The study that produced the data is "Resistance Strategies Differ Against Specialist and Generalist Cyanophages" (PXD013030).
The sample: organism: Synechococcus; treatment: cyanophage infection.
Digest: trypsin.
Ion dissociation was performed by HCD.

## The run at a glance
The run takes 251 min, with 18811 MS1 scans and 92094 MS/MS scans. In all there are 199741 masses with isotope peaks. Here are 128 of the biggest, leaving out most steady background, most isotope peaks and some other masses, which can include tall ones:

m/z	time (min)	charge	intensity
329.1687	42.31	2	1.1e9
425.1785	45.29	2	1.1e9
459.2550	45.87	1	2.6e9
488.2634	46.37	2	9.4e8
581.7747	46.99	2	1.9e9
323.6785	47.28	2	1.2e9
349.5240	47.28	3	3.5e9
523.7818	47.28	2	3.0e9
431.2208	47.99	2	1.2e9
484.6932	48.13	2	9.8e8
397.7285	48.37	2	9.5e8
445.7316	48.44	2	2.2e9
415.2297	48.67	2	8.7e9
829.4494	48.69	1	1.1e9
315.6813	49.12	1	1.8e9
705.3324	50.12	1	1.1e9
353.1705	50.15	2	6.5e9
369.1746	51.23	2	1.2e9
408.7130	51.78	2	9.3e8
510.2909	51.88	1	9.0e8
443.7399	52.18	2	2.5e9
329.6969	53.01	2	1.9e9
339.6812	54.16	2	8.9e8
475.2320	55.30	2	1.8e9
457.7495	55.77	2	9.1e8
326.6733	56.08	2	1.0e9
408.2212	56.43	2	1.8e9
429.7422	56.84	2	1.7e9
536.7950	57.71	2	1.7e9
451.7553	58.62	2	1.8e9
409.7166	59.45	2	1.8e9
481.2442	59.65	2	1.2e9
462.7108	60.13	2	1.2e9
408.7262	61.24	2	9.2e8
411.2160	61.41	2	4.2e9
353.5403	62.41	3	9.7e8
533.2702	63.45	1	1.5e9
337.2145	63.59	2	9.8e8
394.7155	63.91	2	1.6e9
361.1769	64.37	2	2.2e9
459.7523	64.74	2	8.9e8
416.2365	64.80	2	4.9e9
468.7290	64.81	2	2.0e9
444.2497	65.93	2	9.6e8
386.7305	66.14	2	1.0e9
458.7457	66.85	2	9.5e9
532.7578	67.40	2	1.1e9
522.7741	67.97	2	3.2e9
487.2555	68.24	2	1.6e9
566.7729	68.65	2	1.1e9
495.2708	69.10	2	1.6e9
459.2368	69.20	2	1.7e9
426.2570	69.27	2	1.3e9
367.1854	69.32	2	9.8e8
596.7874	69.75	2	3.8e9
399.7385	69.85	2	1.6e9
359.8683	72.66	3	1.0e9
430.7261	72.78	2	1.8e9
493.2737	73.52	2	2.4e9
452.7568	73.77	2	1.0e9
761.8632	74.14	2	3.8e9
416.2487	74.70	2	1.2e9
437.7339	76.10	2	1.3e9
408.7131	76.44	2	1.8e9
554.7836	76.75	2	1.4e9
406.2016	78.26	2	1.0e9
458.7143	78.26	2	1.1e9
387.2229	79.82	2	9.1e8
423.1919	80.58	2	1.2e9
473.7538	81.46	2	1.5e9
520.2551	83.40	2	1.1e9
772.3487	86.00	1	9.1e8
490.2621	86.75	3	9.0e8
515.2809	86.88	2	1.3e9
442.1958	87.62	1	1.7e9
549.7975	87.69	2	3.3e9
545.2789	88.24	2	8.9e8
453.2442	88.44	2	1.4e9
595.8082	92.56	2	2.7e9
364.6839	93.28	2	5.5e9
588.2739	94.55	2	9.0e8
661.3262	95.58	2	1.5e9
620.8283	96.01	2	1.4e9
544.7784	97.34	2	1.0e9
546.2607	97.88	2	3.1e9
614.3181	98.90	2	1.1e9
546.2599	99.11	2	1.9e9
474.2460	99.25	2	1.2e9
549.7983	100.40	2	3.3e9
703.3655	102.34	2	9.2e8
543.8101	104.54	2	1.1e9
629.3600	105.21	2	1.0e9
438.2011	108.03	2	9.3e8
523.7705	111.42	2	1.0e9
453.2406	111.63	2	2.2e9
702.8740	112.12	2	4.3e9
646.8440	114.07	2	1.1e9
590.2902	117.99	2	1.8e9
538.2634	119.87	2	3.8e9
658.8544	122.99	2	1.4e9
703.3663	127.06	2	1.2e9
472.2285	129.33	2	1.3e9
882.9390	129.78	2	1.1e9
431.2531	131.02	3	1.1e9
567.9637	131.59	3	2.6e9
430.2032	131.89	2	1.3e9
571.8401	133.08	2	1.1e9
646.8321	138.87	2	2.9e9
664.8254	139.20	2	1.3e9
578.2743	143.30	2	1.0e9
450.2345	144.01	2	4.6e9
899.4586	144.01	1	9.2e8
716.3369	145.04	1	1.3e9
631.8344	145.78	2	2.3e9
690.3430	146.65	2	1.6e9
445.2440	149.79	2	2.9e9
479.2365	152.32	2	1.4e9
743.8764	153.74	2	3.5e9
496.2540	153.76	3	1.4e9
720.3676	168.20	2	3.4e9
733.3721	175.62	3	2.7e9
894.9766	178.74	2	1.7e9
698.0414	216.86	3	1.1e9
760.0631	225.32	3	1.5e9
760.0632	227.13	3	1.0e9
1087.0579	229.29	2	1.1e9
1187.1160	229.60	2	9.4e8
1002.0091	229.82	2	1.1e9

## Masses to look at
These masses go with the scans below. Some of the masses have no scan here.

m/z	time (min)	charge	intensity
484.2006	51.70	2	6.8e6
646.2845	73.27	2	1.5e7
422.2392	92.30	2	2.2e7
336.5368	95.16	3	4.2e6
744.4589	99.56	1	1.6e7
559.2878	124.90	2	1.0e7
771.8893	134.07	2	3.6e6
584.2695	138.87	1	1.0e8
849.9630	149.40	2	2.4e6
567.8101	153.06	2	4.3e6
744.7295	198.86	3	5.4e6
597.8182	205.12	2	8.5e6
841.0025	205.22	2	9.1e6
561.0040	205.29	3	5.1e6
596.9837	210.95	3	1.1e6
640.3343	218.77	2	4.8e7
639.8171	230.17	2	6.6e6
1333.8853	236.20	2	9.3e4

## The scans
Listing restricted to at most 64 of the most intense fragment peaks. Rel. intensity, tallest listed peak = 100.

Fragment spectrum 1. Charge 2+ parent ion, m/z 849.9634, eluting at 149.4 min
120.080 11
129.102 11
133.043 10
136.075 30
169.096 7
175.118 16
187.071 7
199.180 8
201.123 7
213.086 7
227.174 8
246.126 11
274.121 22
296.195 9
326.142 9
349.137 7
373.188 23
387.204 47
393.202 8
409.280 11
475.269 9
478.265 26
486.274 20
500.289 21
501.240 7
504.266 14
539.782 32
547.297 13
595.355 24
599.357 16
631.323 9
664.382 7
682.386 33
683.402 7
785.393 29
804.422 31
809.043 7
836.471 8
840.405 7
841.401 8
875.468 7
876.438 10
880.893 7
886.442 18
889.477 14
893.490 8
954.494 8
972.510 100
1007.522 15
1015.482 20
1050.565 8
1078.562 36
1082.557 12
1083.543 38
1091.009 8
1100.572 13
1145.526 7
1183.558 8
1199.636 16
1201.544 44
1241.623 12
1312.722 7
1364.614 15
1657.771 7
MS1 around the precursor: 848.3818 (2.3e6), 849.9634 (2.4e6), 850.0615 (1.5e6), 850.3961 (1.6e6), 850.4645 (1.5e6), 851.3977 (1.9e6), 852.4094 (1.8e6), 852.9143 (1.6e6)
First choice: IIC(cam)LVQPAPAGTPAYK
Est. probability: 99%
Peak assignments:
120.080 11 none
129.102 11 y1-18
133.043 10 imm(C(cam))
136.075 30 imm(Y)
169.096 7 none
175.118 16 none
187.071 7 none
199.180 8 a2
201.123 7 none
213.086 7 none
227.174 8 b2
246.126 11 none
274.121 22 none
296.195 9 none
326.142 9 none
349.137 7 none
373.188 23 C(cam)LV internal
387.204 47 b3
393.202 8 none
409.280 11 none
475.269 9 none
478.265 26 y4
486.274 20 IC(cam)LV internal
500.289 21 b4
501.240 7 none
504.266 14 none
539.782 32 none
547.297 13 none
595.355 24 none
599.357 16 b5
631.323 9 none
664.382 7 none
682.386 33 none
683.402 7 none
785.393 29 none
804.422 31 y8
809.043 7 none
836.471 8 none
840.405 7 none
841.401 8 none
875.468 7 none
876.438 10 none
880.893 7 none
886.442 18 none
889.477 14 none
893.490 8 none
954.494 8 y10-18
972.510 100 y10
1007.522 15 none
1015.482 20 none
1050.565 8 none
1078.562 36 none
1082.557 12 y11-18
1083.543 38 y11-17
1091.009 8 none
1100.572 13 y11
1145.526 7 none
1183.558 8 none
1199.636 16 y12
1201.544 44 none
1241.623 12 none
1312.722 7 y13
1364.614 15 none
1657.771 7 none

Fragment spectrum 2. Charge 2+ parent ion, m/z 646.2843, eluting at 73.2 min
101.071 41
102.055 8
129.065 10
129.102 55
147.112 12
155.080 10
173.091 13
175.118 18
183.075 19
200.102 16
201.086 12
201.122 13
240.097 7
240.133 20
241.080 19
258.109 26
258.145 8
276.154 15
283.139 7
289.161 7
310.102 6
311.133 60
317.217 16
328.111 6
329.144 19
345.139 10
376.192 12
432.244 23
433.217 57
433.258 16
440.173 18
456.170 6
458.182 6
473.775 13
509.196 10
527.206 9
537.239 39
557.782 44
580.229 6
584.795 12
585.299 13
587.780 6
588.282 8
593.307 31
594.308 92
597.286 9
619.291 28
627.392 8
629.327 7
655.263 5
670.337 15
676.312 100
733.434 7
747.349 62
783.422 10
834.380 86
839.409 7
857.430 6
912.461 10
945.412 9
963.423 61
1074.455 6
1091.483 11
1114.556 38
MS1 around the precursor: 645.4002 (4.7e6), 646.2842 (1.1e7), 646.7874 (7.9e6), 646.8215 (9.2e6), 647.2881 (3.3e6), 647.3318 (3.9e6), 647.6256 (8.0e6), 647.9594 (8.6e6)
First choice: EAQESAGWGSNR
Est. probability: 99%
Peak assignments:
101.071 41 imm(Q)
102.055 8 a1
129.065 10 AG internal
129.102 55 none
147.112 12 none
155.080 10 none
173.091 13 a2
175.118 18 y1
183.075 19 b2-18
200.102 16 AQ internal
201.086 12 b2
201.122 13 none
240.097 7 QE-18 internal
240.133 20 none
241.080 19 none
258.109 26 QE internal
258.145 8 none
276.154 15 none
283.139 7 none
289.161 7 y2
310.102 6 none
311.133 60 b3-18
317.217 16 none
328.111 6 none
329.144 19 b3
345.139 10 QES internal
376.192 12 y3
432.244 23 none
433.217 57 y4
433.258 16 none
440.173 18 b4-18
456.170 6 none
458.182 6 b4
473.775 13 none
509.196 10 none
527.206 9 b5-18
537.239 39 y10-18^2+
557.782 44 none
580.229 6 none
584.795 12 none
585.299 13 none
587.780 6 none
588.282 8 none
593.307 31 none
594.308 92 none
597.286 9 none
619.291 28 y5
627.392 8 none
629.327 7 none
655.263 5 b7-18
670.337 15 none
676.312 100 y6
733.434 7 none
747.349 62 y7
783.422 10 none
834.380 86 y8
839.409 7 none
857.430 6 none
912.461 10 none
945.412 9 y9-18
963.423 61 y9
1074.455 6 y10-17
1091.483 11 y10
1114.556 38 none

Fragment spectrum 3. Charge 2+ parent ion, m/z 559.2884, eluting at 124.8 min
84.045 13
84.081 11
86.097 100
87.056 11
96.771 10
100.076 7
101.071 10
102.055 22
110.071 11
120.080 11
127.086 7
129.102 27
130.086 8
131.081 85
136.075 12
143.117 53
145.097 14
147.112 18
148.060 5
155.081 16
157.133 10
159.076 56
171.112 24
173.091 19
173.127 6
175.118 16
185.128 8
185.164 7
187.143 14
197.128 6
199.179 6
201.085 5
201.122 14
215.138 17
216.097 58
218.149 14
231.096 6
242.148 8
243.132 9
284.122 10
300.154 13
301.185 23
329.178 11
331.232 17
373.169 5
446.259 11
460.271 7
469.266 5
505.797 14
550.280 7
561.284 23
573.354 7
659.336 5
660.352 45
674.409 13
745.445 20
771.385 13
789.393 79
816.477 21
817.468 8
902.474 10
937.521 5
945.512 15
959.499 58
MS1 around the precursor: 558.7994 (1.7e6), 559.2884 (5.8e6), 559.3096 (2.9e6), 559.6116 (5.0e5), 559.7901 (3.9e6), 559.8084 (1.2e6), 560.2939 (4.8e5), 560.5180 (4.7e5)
First choice: SAGLEVDDLAK
Est. probability: 99%
Peak assignments:
84.045 13 imm(E-18)
84.081 11 imm(K-17)
86.097 100 imm(L/I)
87.056 11 none
96.771 10 none
100.076 7 none
101.071 10 none
102.055 22 imm(E)
110.071 11 none
120.080 11 none
127.086 7 none
129.102 27 y1-18
130.086 8 y1-17
131.081 85 a2
136.075 12 none
143.117 53 GL-28 internal
145.097 14 none
147.112 18 y1
148.060 5 none
155.081 16 none
157.133 10 LA-28 internal
159.076 56 b2
171.112 24 GL internal
173.091 19 none
173.127 6 none
175.118 16 none
185.128 8 LA internal
185.164 7 none
187.143 14 none
197.128 6 none
199.179 6 none
201.085 5 none
201.122 14 y2-17
215.138 17 LE-28 internal
216.097 58 b3
218.149 14 y2
231.096 6 none
242.148 8 AGL internal
243.132 9 LE internal
284.122 10 none
300.154 13 GLE internal
301.185 23 a4
329.178 11 b4
331.232 17 y3
373.169 5 none
446.259 11 y4
460.271 7 none
469.266 5 none
505.797 14 none
550.280 7 precursor-18^2+
561.284 23 y5
573.354 7 none
659.336 5 none
660.352 45 y6
674.409 13 none
745.445 20 none
771.385 13 y7-18
789.393 79 y7
816.477 21 none
817.468 8 none
902.474 10 y8
937.521 5 none
945.512 15 none
959.499 58 y9

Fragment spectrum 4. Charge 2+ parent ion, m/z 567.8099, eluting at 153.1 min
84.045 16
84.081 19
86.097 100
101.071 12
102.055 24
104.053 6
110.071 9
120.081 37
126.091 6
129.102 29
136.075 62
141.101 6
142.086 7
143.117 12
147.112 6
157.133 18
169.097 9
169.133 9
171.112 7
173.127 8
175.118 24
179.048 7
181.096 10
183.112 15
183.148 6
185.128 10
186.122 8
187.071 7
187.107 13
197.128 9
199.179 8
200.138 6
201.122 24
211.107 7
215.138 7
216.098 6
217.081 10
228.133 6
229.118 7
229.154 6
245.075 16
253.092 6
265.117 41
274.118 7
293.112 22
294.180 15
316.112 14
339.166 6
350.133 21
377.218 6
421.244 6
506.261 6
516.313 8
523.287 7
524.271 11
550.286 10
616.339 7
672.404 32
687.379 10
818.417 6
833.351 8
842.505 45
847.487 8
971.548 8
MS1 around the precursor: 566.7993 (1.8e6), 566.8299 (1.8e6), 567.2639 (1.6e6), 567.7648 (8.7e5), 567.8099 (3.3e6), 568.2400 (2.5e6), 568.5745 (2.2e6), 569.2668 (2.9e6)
First choice: YEGLGVEVLR
Est. probability: 99%
Peak assignments:
84.045 16 imm(E-18)
84.081 19 none
86.097 100 imm(L/I)
101.071 12 none
102.055 24 imm(E)
104.053 6 none
110.071 9 none
120.081 37 none
126.091 6 none
129.102 29 none
136.075 62 imm(Y)
141.101 6 none
142.086 7 none
143.117 12 none
147.112 6 none
157.133 18 none
169.097 9 none
169.133 9 none
171.112 7 none
173.127 8 none
175.118 24 y1
179.048 7 none
181.096 10 none
183.112 15 none
183.148 6 none
185.128 10 none
186.122 8 none
187.071 7 none
187.107 13 none
197.128 9 none
199.179 8 none
200.138 6 none
201.122 24 none
211.107 7 none
215.138 7 none
216.098 6 none
217.081 10 none
228.133 6 GLG internal
229.118 7 none
229.154 6 none
245.075 16 none
253.092 6 none
265.117 41 a2
274.118 7 none
293.112 22 b2
294.180 15 none
316.112 14 none
339.166 6 none
350.133 21 b3
377.218 6 none
421.244 6 none
506.261 6 none
516.313 8 y4
523.287 7 none
524.271 11 none
550.286 10 none
616.339 7 none
672.404 32 y6
687.379 10 none
818.417 6 none
833.351 8 none
842.505 45 y8
847.487 8 none
971.548 8 y9

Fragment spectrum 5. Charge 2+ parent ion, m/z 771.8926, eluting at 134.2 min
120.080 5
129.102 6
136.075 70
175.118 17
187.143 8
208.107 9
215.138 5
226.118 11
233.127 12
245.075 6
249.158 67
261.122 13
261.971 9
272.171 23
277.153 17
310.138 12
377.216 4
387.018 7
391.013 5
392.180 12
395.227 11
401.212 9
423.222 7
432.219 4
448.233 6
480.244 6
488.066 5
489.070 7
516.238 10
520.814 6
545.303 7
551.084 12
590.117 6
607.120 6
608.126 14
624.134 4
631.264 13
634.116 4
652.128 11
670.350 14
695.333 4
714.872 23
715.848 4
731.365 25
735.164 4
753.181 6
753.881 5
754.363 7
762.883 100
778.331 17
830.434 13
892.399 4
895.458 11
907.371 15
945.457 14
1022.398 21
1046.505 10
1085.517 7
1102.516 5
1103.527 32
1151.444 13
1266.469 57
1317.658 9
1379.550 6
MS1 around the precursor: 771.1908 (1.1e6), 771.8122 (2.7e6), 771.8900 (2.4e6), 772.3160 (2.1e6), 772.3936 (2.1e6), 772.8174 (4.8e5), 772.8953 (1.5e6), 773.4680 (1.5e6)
First choice: QPTLGTDVGELQER
Est. probability: 99%
Peak assignments:
120.080 5 none
129.102 6 none
136.075 70 none
175.118 17 y1
187.143 8 none
208.107 9 b2-18
215.138 5 none
226.118 11 b2
233.127 12 none
245.075 6 none
249.158 67 none
261.122 13 none
261.971 9 none
272.171 23 none
277.153 17 none
310.138 12 b3-17
377.216 4 none
387.018 7 none
391.013 5 none
392.180 12 none
395.227 11 none
401.212 9 none
423.222 7 b4-17
432.219 4 y3
448.233 6 none
480.244 6 b5-17
488.066 5 none
489.070 7 none
516.238 10 none
520.814 6 none
545.303 7 y4
551.084 12 none
590.117 6 none
607.120 6 none
608.126 14 none
624.134 4 none
631.264 13 none
634.116 4 none
652.128 11 none
670.350 14 none
695.333 4 b7-18
714.872 23 none
715.848 4 none
731.365 25 y6
735.164 4 none
753.181 6 none
753.881 5 none
754.363 7 none
762.883 100 precursor-18^2+
778.331 17 none
830.434 13 y7
892.399 4 none
895.458 11 none
907.371 15 none
945.457 14 y8
1022.398 21 none
1046.505 10 y9
1085.517 7 y10-18
1102.516 5 none
1103.527 32 y10
1151.444 13 none
1266.469 57 none
1317.658 9 y12
1379.550 6 none

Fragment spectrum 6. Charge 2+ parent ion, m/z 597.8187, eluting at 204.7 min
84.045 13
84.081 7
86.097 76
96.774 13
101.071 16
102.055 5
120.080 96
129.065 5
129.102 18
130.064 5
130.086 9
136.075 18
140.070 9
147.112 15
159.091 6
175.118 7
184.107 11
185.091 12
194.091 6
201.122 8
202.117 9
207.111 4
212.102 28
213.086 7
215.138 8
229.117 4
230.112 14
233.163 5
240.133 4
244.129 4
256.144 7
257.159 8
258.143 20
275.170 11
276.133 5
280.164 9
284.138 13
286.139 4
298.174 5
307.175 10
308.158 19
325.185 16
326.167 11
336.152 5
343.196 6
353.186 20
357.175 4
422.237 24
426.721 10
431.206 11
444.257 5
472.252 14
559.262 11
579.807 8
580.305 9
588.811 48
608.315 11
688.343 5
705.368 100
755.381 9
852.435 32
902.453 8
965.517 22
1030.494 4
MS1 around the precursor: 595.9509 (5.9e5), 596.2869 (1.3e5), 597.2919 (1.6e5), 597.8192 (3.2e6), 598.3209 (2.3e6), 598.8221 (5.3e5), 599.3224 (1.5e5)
First choice: QTIFPWFQK
Est. probability: 99%
Peak assignments:
84.045 13 imm(Q-17)
84.081 7 imm(K-17)
86.097 76 imm(L/I)
96.774 13 none
101.071 16 a1
102.055 5 none
120.080 96 imm(F)
129.065 5 none
129.102 18 y1-18
130.064 5 none
130.086 9 y1-17
136.075 18 none
140.070 9 none
147.112 15 y1
159.091 6 imm(W)
175.118 7 none
184.107 11 none
185.091 12 none
194.091 6 none
201.122 8 none
202.117 9 a2
207.111 4 none
212.102 28 b2-18
213.086 7 b2-17
215.138 8 TI internal
229.117 4 none
230.112 14 b2
233.163 5 none
240.133 4 none
244.129 4 none
256.144 7 PW-28 internal
257.159 8 y2-18
258.143 20 y2-17
275.170 11 y2
276.133 5 FQ internal
280.164 9 none
284.138 13 PW internal
286.139 4 none
298.174 5 none
307.175 10 none
308.158 19 none
325.185 16 b3-18
326.167 11 b3-17
336.152 5 none
343.196 6 b3
353.186 20 y5^2+
357.175 4 none
422.237 24 y3
426.721 10 y6^2+
431.206 11 FPW internal
444.257 5 none
472.252 14 b4-18
559.262 11 PWFQ internal
579.807 8 none
580.305 9 none
588.811 48 precursor-18^2+
608.315 11 y4
688.343 5 y5-17
705.368 100 y5
755.381 9 b6-18
852.435 32 y6
902.453 8 b7-18
965.517 22 y7
1030.494 4 none

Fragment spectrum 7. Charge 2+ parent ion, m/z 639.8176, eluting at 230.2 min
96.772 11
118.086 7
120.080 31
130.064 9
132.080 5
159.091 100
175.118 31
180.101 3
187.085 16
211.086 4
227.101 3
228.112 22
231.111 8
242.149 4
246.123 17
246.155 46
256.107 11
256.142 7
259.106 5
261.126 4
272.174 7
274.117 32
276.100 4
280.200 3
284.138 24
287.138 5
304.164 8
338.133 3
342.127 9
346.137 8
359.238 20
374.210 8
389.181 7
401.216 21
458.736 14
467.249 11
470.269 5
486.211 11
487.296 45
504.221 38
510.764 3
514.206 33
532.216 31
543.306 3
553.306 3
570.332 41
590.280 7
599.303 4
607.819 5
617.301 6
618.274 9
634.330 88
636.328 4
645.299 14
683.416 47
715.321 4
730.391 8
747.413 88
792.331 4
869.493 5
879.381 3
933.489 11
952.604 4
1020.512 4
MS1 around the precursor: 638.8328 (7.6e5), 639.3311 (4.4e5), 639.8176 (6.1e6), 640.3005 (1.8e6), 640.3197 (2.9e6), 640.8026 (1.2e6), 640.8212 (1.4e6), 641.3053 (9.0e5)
First choice: (pyro)-QFSWLM(ox)QLAR
Est. probability: 99%
Peak assignments:
96.772 11 none
118.086 7 none
120.080 31 imm(F)
130.064 9 none
132.080 5 none
159.091 100 imm(W)
175.118 31 y1
180.101 3 none
187.085 16 none
211.086 4 none
227.101 3 none
228.112 22 none
231.111 8 a2
242.149 4 QL internal
246.123 17 SW-28 internal
246.155 46 y2
256.107 11 SW-18 internal
256.142 7 none
259.106 5 b2
261.126 4 LM(ox) internal
272.174 7 none
274.117 32 SW internal
276.100 4 M(ox)Q internal
280.200 3 none
284.138 24 none
287.138 5 none
304.164 8 none
338.133 3 none
342.127 9 none
346.137 8 b3
359.238 20 y3
374.210 8 y6^2+
389.181 7 LM(ox)Q internal
401.216 21 none
458.736 14 y7-17^2+
467.249 11 y7^2+
470.269 5 y4-17
486.211 11 none
487.296 45 y4
504.221 38 a4
510.764 3 y8^2+
514.206 33 b4-18
532.216 31 b4
543.306 3 none
553.306 3 none
570.332 41 y5-64
590.280 7 none
599.303 4 none
607.819 5 precursor-64^2+
617.301 6 y5-17
618.274 9 none
634.330 88 y5
636.328 4 none
645.299 14 b5
683.416 47 y6-64
715.321 4 none
730.391 8 y6-17
747.413 88 y6
792.331 4 b6
869.493 5 y7-64
879.381 3 none
933.489 11 y7
952.604 4 none
1020.512 4 none

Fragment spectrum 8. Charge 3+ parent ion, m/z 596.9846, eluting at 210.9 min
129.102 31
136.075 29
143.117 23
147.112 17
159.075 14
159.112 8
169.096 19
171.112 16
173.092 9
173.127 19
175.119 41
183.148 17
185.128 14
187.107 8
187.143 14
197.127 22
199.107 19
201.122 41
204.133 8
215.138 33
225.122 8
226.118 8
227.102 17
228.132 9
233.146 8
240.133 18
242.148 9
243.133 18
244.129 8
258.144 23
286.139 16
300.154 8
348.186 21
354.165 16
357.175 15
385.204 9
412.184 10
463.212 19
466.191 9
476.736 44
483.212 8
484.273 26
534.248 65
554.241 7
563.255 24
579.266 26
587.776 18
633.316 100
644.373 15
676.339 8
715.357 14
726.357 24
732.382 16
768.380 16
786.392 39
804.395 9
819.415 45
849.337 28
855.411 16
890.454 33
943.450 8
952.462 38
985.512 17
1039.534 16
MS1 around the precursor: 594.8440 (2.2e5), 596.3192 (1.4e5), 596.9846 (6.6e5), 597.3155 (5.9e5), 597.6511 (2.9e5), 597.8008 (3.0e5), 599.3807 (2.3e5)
First choice: unidentified

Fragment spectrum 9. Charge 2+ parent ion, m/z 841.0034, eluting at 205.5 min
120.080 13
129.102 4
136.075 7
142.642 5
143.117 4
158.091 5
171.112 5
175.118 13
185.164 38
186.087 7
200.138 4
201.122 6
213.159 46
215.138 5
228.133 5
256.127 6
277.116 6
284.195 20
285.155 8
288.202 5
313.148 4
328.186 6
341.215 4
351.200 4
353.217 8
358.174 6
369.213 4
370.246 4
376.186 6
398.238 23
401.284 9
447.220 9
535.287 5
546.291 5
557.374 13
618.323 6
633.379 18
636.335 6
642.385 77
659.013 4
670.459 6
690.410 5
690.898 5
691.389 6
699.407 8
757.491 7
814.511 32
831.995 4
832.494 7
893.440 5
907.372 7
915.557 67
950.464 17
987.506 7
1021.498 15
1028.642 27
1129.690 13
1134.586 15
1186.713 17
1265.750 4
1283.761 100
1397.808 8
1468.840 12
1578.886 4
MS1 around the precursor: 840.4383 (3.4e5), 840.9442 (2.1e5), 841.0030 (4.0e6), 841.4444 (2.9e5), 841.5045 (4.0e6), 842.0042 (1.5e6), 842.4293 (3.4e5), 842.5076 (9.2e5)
First choice: IVANPGTITGSIGVILR
Est. probability: 99%
Peak assignments:
120.080 13 none
129.102 4 none
136.075 7 none
142.642 5 none
143.117 4 VA-28 internal
158.091 5 y1-17
171.112 5 VA internal
175.118 13 y1
185.164 38 a2
186.087 7 AN internal
200.138 4 none
201.122 6 SI internal
213.159 46 b2
215.138 5 TI internal
228.133 5 none
256.127 6 PGT internal
277.116 6 none
284.195 20 b3
285.155 8 VAN internal
288.202 5 y2
313.148 4 none
328.186 6 none
341.215 4 none
351.200 4 none
353.217 8 none
358.174 6 none
369.213 4 PGTI internal
370.246 4 a4
376.186 6 none
398.238 23 b4
401.284 9 y3
447.220 9 none
535.287 5 b6-17
546.291 5 none
557.374 13 y5
618.323 6 none
633.379 18 y13-18^2+
636.335 6 b7-17
642.385 77 y13^2+
659.013 4 none
670.459 6 y6
690.410 5 none
690.898 5 y14-17^2+
691.389 6 none
699.407 8 y14^2+
757.491 7 y7
814.511 32 y8
831.995 4 precursor-18^2+
832.494 7 precursor-17^2+
893.440 5 none
907.372 7 none
915.557 67 y9
950.464 17 none
987.506 7 none
1021.498 15 none
1028.642 27 y10
1129.690 13 y11
1134.586 15 none
1186.713 17 y12
1265.750 4 y13-18
1283.761 100 y13
1397.808 8 y14
1468.840 12 y15
1578.886 4 none

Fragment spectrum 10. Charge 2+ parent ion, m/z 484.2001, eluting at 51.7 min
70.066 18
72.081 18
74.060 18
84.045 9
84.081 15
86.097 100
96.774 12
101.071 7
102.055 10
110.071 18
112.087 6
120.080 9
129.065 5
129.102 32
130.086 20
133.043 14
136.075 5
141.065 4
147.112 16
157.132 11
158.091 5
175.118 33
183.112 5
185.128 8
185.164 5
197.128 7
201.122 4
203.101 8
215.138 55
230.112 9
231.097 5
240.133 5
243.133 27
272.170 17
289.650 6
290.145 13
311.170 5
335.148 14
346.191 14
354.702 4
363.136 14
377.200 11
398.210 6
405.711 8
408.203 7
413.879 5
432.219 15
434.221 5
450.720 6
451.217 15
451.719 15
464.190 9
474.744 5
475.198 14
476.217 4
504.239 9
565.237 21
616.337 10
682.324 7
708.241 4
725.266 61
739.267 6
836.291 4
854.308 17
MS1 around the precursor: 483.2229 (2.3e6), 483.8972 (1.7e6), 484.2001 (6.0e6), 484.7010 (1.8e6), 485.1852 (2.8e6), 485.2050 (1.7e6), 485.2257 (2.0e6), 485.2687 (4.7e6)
First choice: LEC(cam)TEC(cam)R
Est. probability: 99%
Peak assignments:
70.066 18 none
72.081 18 none
74.060 18 imm(T)
84.045 9 imm(E-18)
84.081 15 none
86.097 100 imm(L/I)
96.774 12 none
101.071 7 none
102.055 10 imm(E)
110.071 18 none
112.087 6 imm(R-17)
120.080 9 none
129.065 5 none
129.102 32 none
130.086 20 none
133.043 14 imm(C(cam))
136.075 5 none
141.065 4 none
147.112 16 none
157.132 11 none
158.091 5 y1-17
175.118 33 y1
183.112 5 none
185.128 8 none
185.164 5 none
197.128 7 none
201.122 4 none
203.101 8 TE-28 internal
215.138 55 a2
230.112 9 none
231.097 5 TE internal
240.133 5 none
243.133 27 b2
272.170 17 none
289.650 6 none
290.145 13 none
311.170 5 none
335.148 14 y2
346.191 14 none
354.702 4 none
363.136 14 y5^2+
377.200 11 none
398.210 6 none
405.711 8 none
408.203 7 none
413.879 5 none
432.219 15 none
434.221 5 none
450.720 6 none
451.217 15 none
451.719 15 none
464.190 9 y3
474.744 5 none
475.198 14 precursor-18^2+
476.217 4 none
504.239 9 none
565.237 21 y4
616.337 10 none
682.324 7 none
708.241 4 y5-17
725.266 61 y5
739.267 6 none
836.291 4 y6-18
854.308 17 y6

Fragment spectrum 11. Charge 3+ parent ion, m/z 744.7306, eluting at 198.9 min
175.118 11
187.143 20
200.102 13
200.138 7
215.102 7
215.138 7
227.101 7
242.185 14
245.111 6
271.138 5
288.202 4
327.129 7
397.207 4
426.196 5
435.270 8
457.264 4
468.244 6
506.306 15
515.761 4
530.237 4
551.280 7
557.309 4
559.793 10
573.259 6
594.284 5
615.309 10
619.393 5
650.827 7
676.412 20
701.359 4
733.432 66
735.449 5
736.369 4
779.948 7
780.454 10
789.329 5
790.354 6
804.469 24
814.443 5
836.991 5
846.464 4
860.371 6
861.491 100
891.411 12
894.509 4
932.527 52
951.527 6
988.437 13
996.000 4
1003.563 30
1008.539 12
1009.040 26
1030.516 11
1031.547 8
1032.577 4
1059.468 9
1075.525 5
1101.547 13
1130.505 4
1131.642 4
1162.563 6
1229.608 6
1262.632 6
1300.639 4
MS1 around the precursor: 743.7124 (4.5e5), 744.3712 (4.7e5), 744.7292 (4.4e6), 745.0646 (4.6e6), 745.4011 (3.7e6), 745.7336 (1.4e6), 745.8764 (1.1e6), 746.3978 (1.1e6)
First choice: IKPGGDVFSEAQAAGAGGLAFIR
Est. probability: 99%
Peak assignments:
175.118 11 y1
187.143 20 none
200.102 13 AQ internal
200.138 7 none
215.102 7 DV internal
215.138 7 none
227.101 7 none
242.185 14 b2
245.111 6 none
271.138 5 AQA internal
288.202 4 y2
327.129 7 PGGD internal
397.207 4 none
426.196 5 PGGDV internal
435.270 8 y3
457.264 4 none
468.244 6 none
506.306 15 y4
515.761 4 b10^2+
530.237 4 none
551.280 7 b11^2+
557.309 4 none
559.793 10 none
573.259 6 none
594.284 5 none
615.309 10 b12^2+
619.393 5 y5
650.827 7 b13^2+
676.412 20 y6
701.359 4 y15-17^2+
733.432 66 y7
735.449 5 none
736.369 4 none
779.948 7 none
780.454 10 none
789.329 5 none
790.354 6 none
804.469 24 y8
814.443 5 b8
836.991 5 none
846.464 4 none
860.371 6 none
861.491 100 y9
891.411 12 none
894.509 4 none
932.527 52 y10
951.527 6 none
988.437 13 none
996.000 4 y21^2+
1003.563 30 y11
1008.539 12 none
1009.040 26 none
1030.516 11 b10
1031.547 8 none
1032.577 4 none
1059.468 9 none
1075.525 5 none
1101.547 13 b11
1130.505 4 none
1131.642 4 none
1162.563 6 none
1229.608 6 b12
1262.632 6 none
1300.639 4 b13

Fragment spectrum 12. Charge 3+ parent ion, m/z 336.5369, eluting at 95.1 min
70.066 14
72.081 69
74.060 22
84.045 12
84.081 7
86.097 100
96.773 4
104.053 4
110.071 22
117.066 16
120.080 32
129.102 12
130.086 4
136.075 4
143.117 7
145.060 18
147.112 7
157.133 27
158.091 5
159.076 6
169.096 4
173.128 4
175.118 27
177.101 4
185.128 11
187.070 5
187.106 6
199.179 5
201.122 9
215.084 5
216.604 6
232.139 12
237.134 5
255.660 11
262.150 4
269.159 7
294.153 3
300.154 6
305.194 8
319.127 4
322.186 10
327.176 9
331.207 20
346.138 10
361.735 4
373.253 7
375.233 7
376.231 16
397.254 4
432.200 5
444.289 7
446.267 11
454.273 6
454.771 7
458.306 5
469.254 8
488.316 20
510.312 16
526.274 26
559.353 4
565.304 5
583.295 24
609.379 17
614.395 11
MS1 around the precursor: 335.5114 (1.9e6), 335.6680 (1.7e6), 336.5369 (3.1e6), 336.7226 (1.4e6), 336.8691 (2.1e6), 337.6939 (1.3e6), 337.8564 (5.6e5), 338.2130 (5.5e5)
First choice: VDAIVHVVR
Est. probability: 99%
Peak assignments:
70.066 14 none
72.081 69 imm(V)
74.060 22 none
84.045 12 none
84.081 7 none
86.097 100 imm(L/I)
96.773 4 none
104.053 4 none
110.071 22 imm(H)
117.066 16 none
120.080 32 none
129.102 12 none
130.086 4 none
136.075 4 none
143.117 7 none
145.060 18 none
147.112 7 none
157.133 27 none
158.091 5 y1-17
159.076 6 none
169.096 4 none
173.128 4 none
175.118 27 y1
177.101 4 none
185.128 11 none
187.070 5 none
187.106 6 a2
199.179 5 none
201.122 9 none
215.084 5 none
216.604 6 none
232.139 12 none
237.134 5 none
255.660 11 y4^2+
262.150 4 none
269.159 7 none
294.153 3 none
300.154 6 DAI internal
305.194 8 y5^2+
319.127 4 none
322.186 10 none
327.176 9 none
331.207 20 none
346.138 10 none
361.735 4 y6^2+
373.253 7 y3
375.233 7 none
376.231 16 none
397.254 4 y7^2+
432.200 5 none
444.289 7 none
446.267 11 none
454.273 6 none
454.771 7 y8^2+
458.306 5 none
469.254 8 none
488.316 20 none
510.312 16 y4
526.274 26 none
559.353 4 none
565.304 5 none
583.295 24 none
609.379 17 y5
614.395 11 none

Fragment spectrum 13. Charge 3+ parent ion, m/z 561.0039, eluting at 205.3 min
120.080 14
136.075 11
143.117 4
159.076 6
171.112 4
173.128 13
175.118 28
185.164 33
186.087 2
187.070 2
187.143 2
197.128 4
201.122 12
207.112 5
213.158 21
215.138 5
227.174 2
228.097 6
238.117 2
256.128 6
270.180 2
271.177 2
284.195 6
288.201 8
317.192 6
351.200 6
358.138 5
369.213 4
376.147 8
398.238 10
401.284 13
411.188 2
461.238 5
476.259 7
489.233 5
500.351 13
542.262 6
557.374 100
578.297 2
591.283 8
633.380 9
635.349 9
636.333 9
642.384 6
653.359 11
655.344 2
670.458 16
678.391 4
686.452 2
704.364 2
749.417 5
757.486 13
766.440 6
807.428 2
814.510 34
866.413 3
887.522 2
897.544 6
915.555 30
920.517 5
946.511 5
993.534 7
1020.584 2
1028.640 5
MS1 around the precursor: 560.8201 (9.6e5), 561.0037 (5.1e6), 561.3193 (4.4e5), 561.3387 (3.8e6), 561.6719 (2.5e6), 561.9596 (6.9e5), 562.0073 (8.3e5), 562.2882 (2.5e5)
Same neutral mass as scan 9, in a different charge state and at about the same time. The peaks in common include that scan's y3, y5, y6, y7, y8, y9, y10 and y13^2+.
First choice: IVANPGTITGSIGVILR
Est. probability: 99%
Peak assignments:
120.080 14 none
136.075 11 none
143.117 4 VA-28 internal
159.076 6 GT internal
171.112 4 VA internal
173.128 13 SI-28 internal
175.118 28 y1
185.164 33 a2
186.087 2 AN internal
187.070 2 none
187.143 2 TI-28 internal
197.128 4 TI-18 internal
201.122 12 SI internal
207.112 5 none
213.158 21 b2
215.138 5 TI internal
227.174 2 IL internal
228.097 6 none
238.117 2 PGT-18 internal
256.128 6 PGT internal
270.180 2 IGV internal
271.177 2 y2-17
284.195 6 b3
288.201 8 y2
317.192 6 none
351.200 6 none
358.138 5 none
369.213 4 PGTI internal
376.147 8 none
398.238 10 b4
401.284 13 y3
411.188 2 none
461.238 5 none
476.259 7 none
489.233 5 none
500.351 13 y4
542.262 6 none
557.374 100 y5
578.297 2 none
591.283 8 none
633.380 9 y13-18^2+
635.349 9 b7-18
636.333 9 b7-17
642.384 6 y13^2+
653.359 11 b7
655.344 2 none
670.458 16 y6
678.391 4 none
686.452 2 none
704.364 2 none
749.417 5 b8-17
757.486 13 y7
766.440 6 b8
807.428 2 none
814.510 34 y8
866.413 3 none
887.522 2 none
897.544 6 y9-18
915.555 30 y9
920.517 5 none
946.511 5 none
993.534 7 b11-18
1020.584 2 none
1028.640 5 y10

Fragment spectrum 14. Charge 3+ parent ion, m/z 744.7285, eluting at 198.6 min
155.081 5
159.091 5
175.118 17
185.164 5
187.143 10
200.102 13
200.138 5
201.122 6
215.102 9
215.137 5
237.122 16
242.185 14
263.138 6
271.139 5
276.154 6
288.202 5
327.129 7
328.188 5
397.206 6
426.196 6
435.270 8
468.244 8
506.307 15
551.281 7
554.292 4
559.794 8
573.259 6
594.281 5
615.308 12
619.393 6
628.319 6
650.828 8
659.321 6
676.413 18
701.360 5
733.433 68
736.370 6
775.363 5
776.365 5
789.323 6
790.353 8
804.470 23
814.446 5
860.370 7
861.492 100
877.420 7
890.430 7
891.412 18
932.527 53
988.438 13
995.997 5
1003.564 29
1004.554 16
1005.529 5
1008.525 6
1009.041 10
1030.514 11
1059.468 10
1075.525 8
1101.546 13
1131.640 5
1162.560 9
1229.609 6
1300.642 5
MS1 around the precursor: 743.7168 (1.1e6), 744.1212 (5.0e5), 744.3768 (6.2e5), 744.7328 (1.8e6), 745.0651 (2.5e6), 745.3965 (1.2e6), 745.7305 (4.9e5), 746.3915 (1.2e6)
The same precursor as scan 11 and at about the same time. Recurring here: scan 11's y5, y6, y7, y8, y9, y10, y11 and y21^2+.
First choice: IKPGGDVFSEAQAAGAGGLAFIR
Est. probability: 99%
Peak assignments:
155.081 5 PG internal
159.091 5 none
175.118 17 y1
185.164 5 none
187.143 10 none
200.102 13 AQ internal
200.138 5 none
201.122 6 none
215.102 9 DV internal
215.137 5 none
237.122 16 none
242.185 14 b2
263.138 6 none
271.139 5 AQA internal
276.154 6 none
288.202 5 y2
327.129 7 PGGD internal
328.188 5 none
397.206 6 none
426.196 6 PGGDV internal
435.270 8 y3
468.244 8 none
506.307 15 y4
551.281 7 b11^2+
554.292 4 none
559.794 8 none
573.259 6 none
594.281 5 none
615.308 12 b12^2+
619.393 6 y5
628.319 6 none
650.828 8 b13^2+
659.321 6 none
676.413 18 y6
701.360 5 y15-17^2+
733.433 68 y7
736.370 6 none
775.363 5 none
776.365 5 none
789.323 6 none
790.353 8 none
804.470 23 y8
814.446 5 b8
860.370 7 none
861.492 100 y9
877.420 7 none
890.430 7 none
891.412 18 none
932.527 53 y10
988.438 13 none
995.997 5 y21^2+
1003.564 29 y11
1004.554 16 none
1005.529 5 none
1008.525 6 none
1009.041 10 none
1030.514 11 b10
1059.468 10 none
1075.525 8 none
1101.546 13 b11
1131.640 5 none
1162.560 9 none
1229.609 6 b12
1300.642 5 b13

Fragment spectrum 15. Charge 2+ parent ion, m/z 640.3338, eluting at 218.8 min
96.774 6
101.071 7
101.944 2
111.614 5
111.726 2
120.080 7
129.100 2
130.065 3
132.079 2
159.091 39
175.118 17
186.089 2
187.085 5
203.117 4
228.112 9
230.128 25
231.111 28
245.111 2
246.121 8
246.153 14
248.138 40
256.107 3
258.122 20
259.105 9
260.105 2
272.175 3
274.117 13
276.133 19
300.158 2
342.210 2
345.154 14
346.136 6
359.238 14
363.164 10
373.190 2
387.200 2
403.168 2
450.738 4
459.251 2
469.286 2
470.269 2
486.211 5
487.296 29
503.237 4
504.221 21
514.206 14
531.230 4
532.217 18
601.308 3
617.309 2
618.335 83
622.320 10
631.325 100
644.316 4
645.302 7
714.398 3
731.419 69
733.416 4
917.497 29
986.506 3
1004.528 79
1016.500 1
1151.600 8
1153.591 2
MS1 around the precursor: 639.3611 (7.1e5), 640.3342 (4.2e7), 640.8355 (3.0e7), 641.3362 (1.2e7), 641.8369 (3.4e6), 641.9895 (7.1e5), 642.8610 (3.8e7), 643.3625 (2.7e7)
Relative to scan 7, the neutral mass is about 1.03 Da heavier. Shared peaks include scan 7's y1, y2, y3 and y4.
First choice: QFSWLMQLAR
Est. probability: 99%
Peak assignments:
96.774 6 none
101.071 7 a1
101.944 2 none
111.614 5 none
111.726 2 none
120.080 7 imm(F)
129.100 2 none
130.065 3 none
132.079 2 none
159.091 39 imm(W)
175.118 17 y1
186.089 2 none
187.085 5 none
203.117 4 none
228.112 9 none
230.128 25 none
231.111 28 none
245.111 2 none
246.121 8 SW-28 internal
246.153 14 y2
248.138 40 a2
256.107 3 SW-18 internal
258.122 20 b2-18
259.105 9 b2-17
260.105 2 MQ internal
272.175 3 none
274.117 13 SW internal
276.133 19 b2
300.158 2 none
342.210 2 y3-17
345.154 14 b3-18
346.136 6 b3-17
359.238 14 y3
363.164 10 b3
373.190 2 LMQ internal
387.200 2 SWL internal
403.168 2 none
450.738 4 y7-17^2+
459.251 2 y7^2+
469.286 2 y4-18
470.269 2 y4-17
486.211 5 none
487.296 29 y4
503.237 4 none
504.221 21 none
514.206 14 none
531.230 4 b4-18
532.217 18 b4-17
601.308 3 y5-17
617.309 2 none
618.335 83 y5
622.320 10 none
631.325 100 precursor-18^2+
644.316 4 b5-18
645.302 7 b5-17
714.398 3 y6-17
731.419 69 y6
733.416 4 none
917.497 29 y7
986.506 3 none
1004.528 79 y8
1016.500 1 b8-18
1151.600 8 y9
1153.591 2 none

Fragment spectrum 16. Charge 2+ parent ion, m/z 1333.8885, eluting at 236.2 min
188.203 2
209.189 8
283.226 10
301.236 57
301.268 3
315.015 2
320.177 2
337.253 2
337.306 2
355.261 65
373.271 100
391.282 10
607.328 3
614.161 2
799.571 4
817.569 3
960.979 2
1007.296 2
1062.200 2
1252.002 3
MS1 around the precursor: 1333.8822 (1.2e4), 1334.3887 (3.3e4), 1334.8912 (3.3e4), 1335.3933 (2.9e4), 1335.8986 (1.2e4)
First choice: no peptide assigned

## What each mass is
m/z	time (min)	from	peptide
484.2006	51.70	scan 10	LEC(cam)TEC(cam)R
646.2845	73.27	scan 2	EAQESAGWGSNR
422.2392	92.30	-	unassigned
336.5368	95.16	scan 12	VDAIVHVVR
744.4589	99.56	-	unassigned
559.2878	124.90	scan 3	SAGLEVDDLAK
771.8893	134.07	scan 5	QPTLGTDVGELQER
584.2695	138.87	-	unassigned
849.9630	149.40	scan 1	IIC(cam)LVQPAPAGTPAYK
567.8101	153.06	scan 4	YEGLGVEVLR
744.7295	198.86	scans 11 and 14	IKPGGDVFSEAQAAGAGGLAFIR
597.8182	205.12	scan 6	QTIFPWFQK
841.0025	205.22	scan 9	IVANPGTITGSIGVILR
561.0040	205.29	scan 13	IVANPGTITGSIGVILR
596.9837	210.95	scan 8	unassigned
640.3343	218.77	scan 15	QFSWLMQLAR
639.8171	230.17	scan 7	(pyro)-QFSWLM(ox)QLAR
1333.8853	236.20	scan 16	unassigned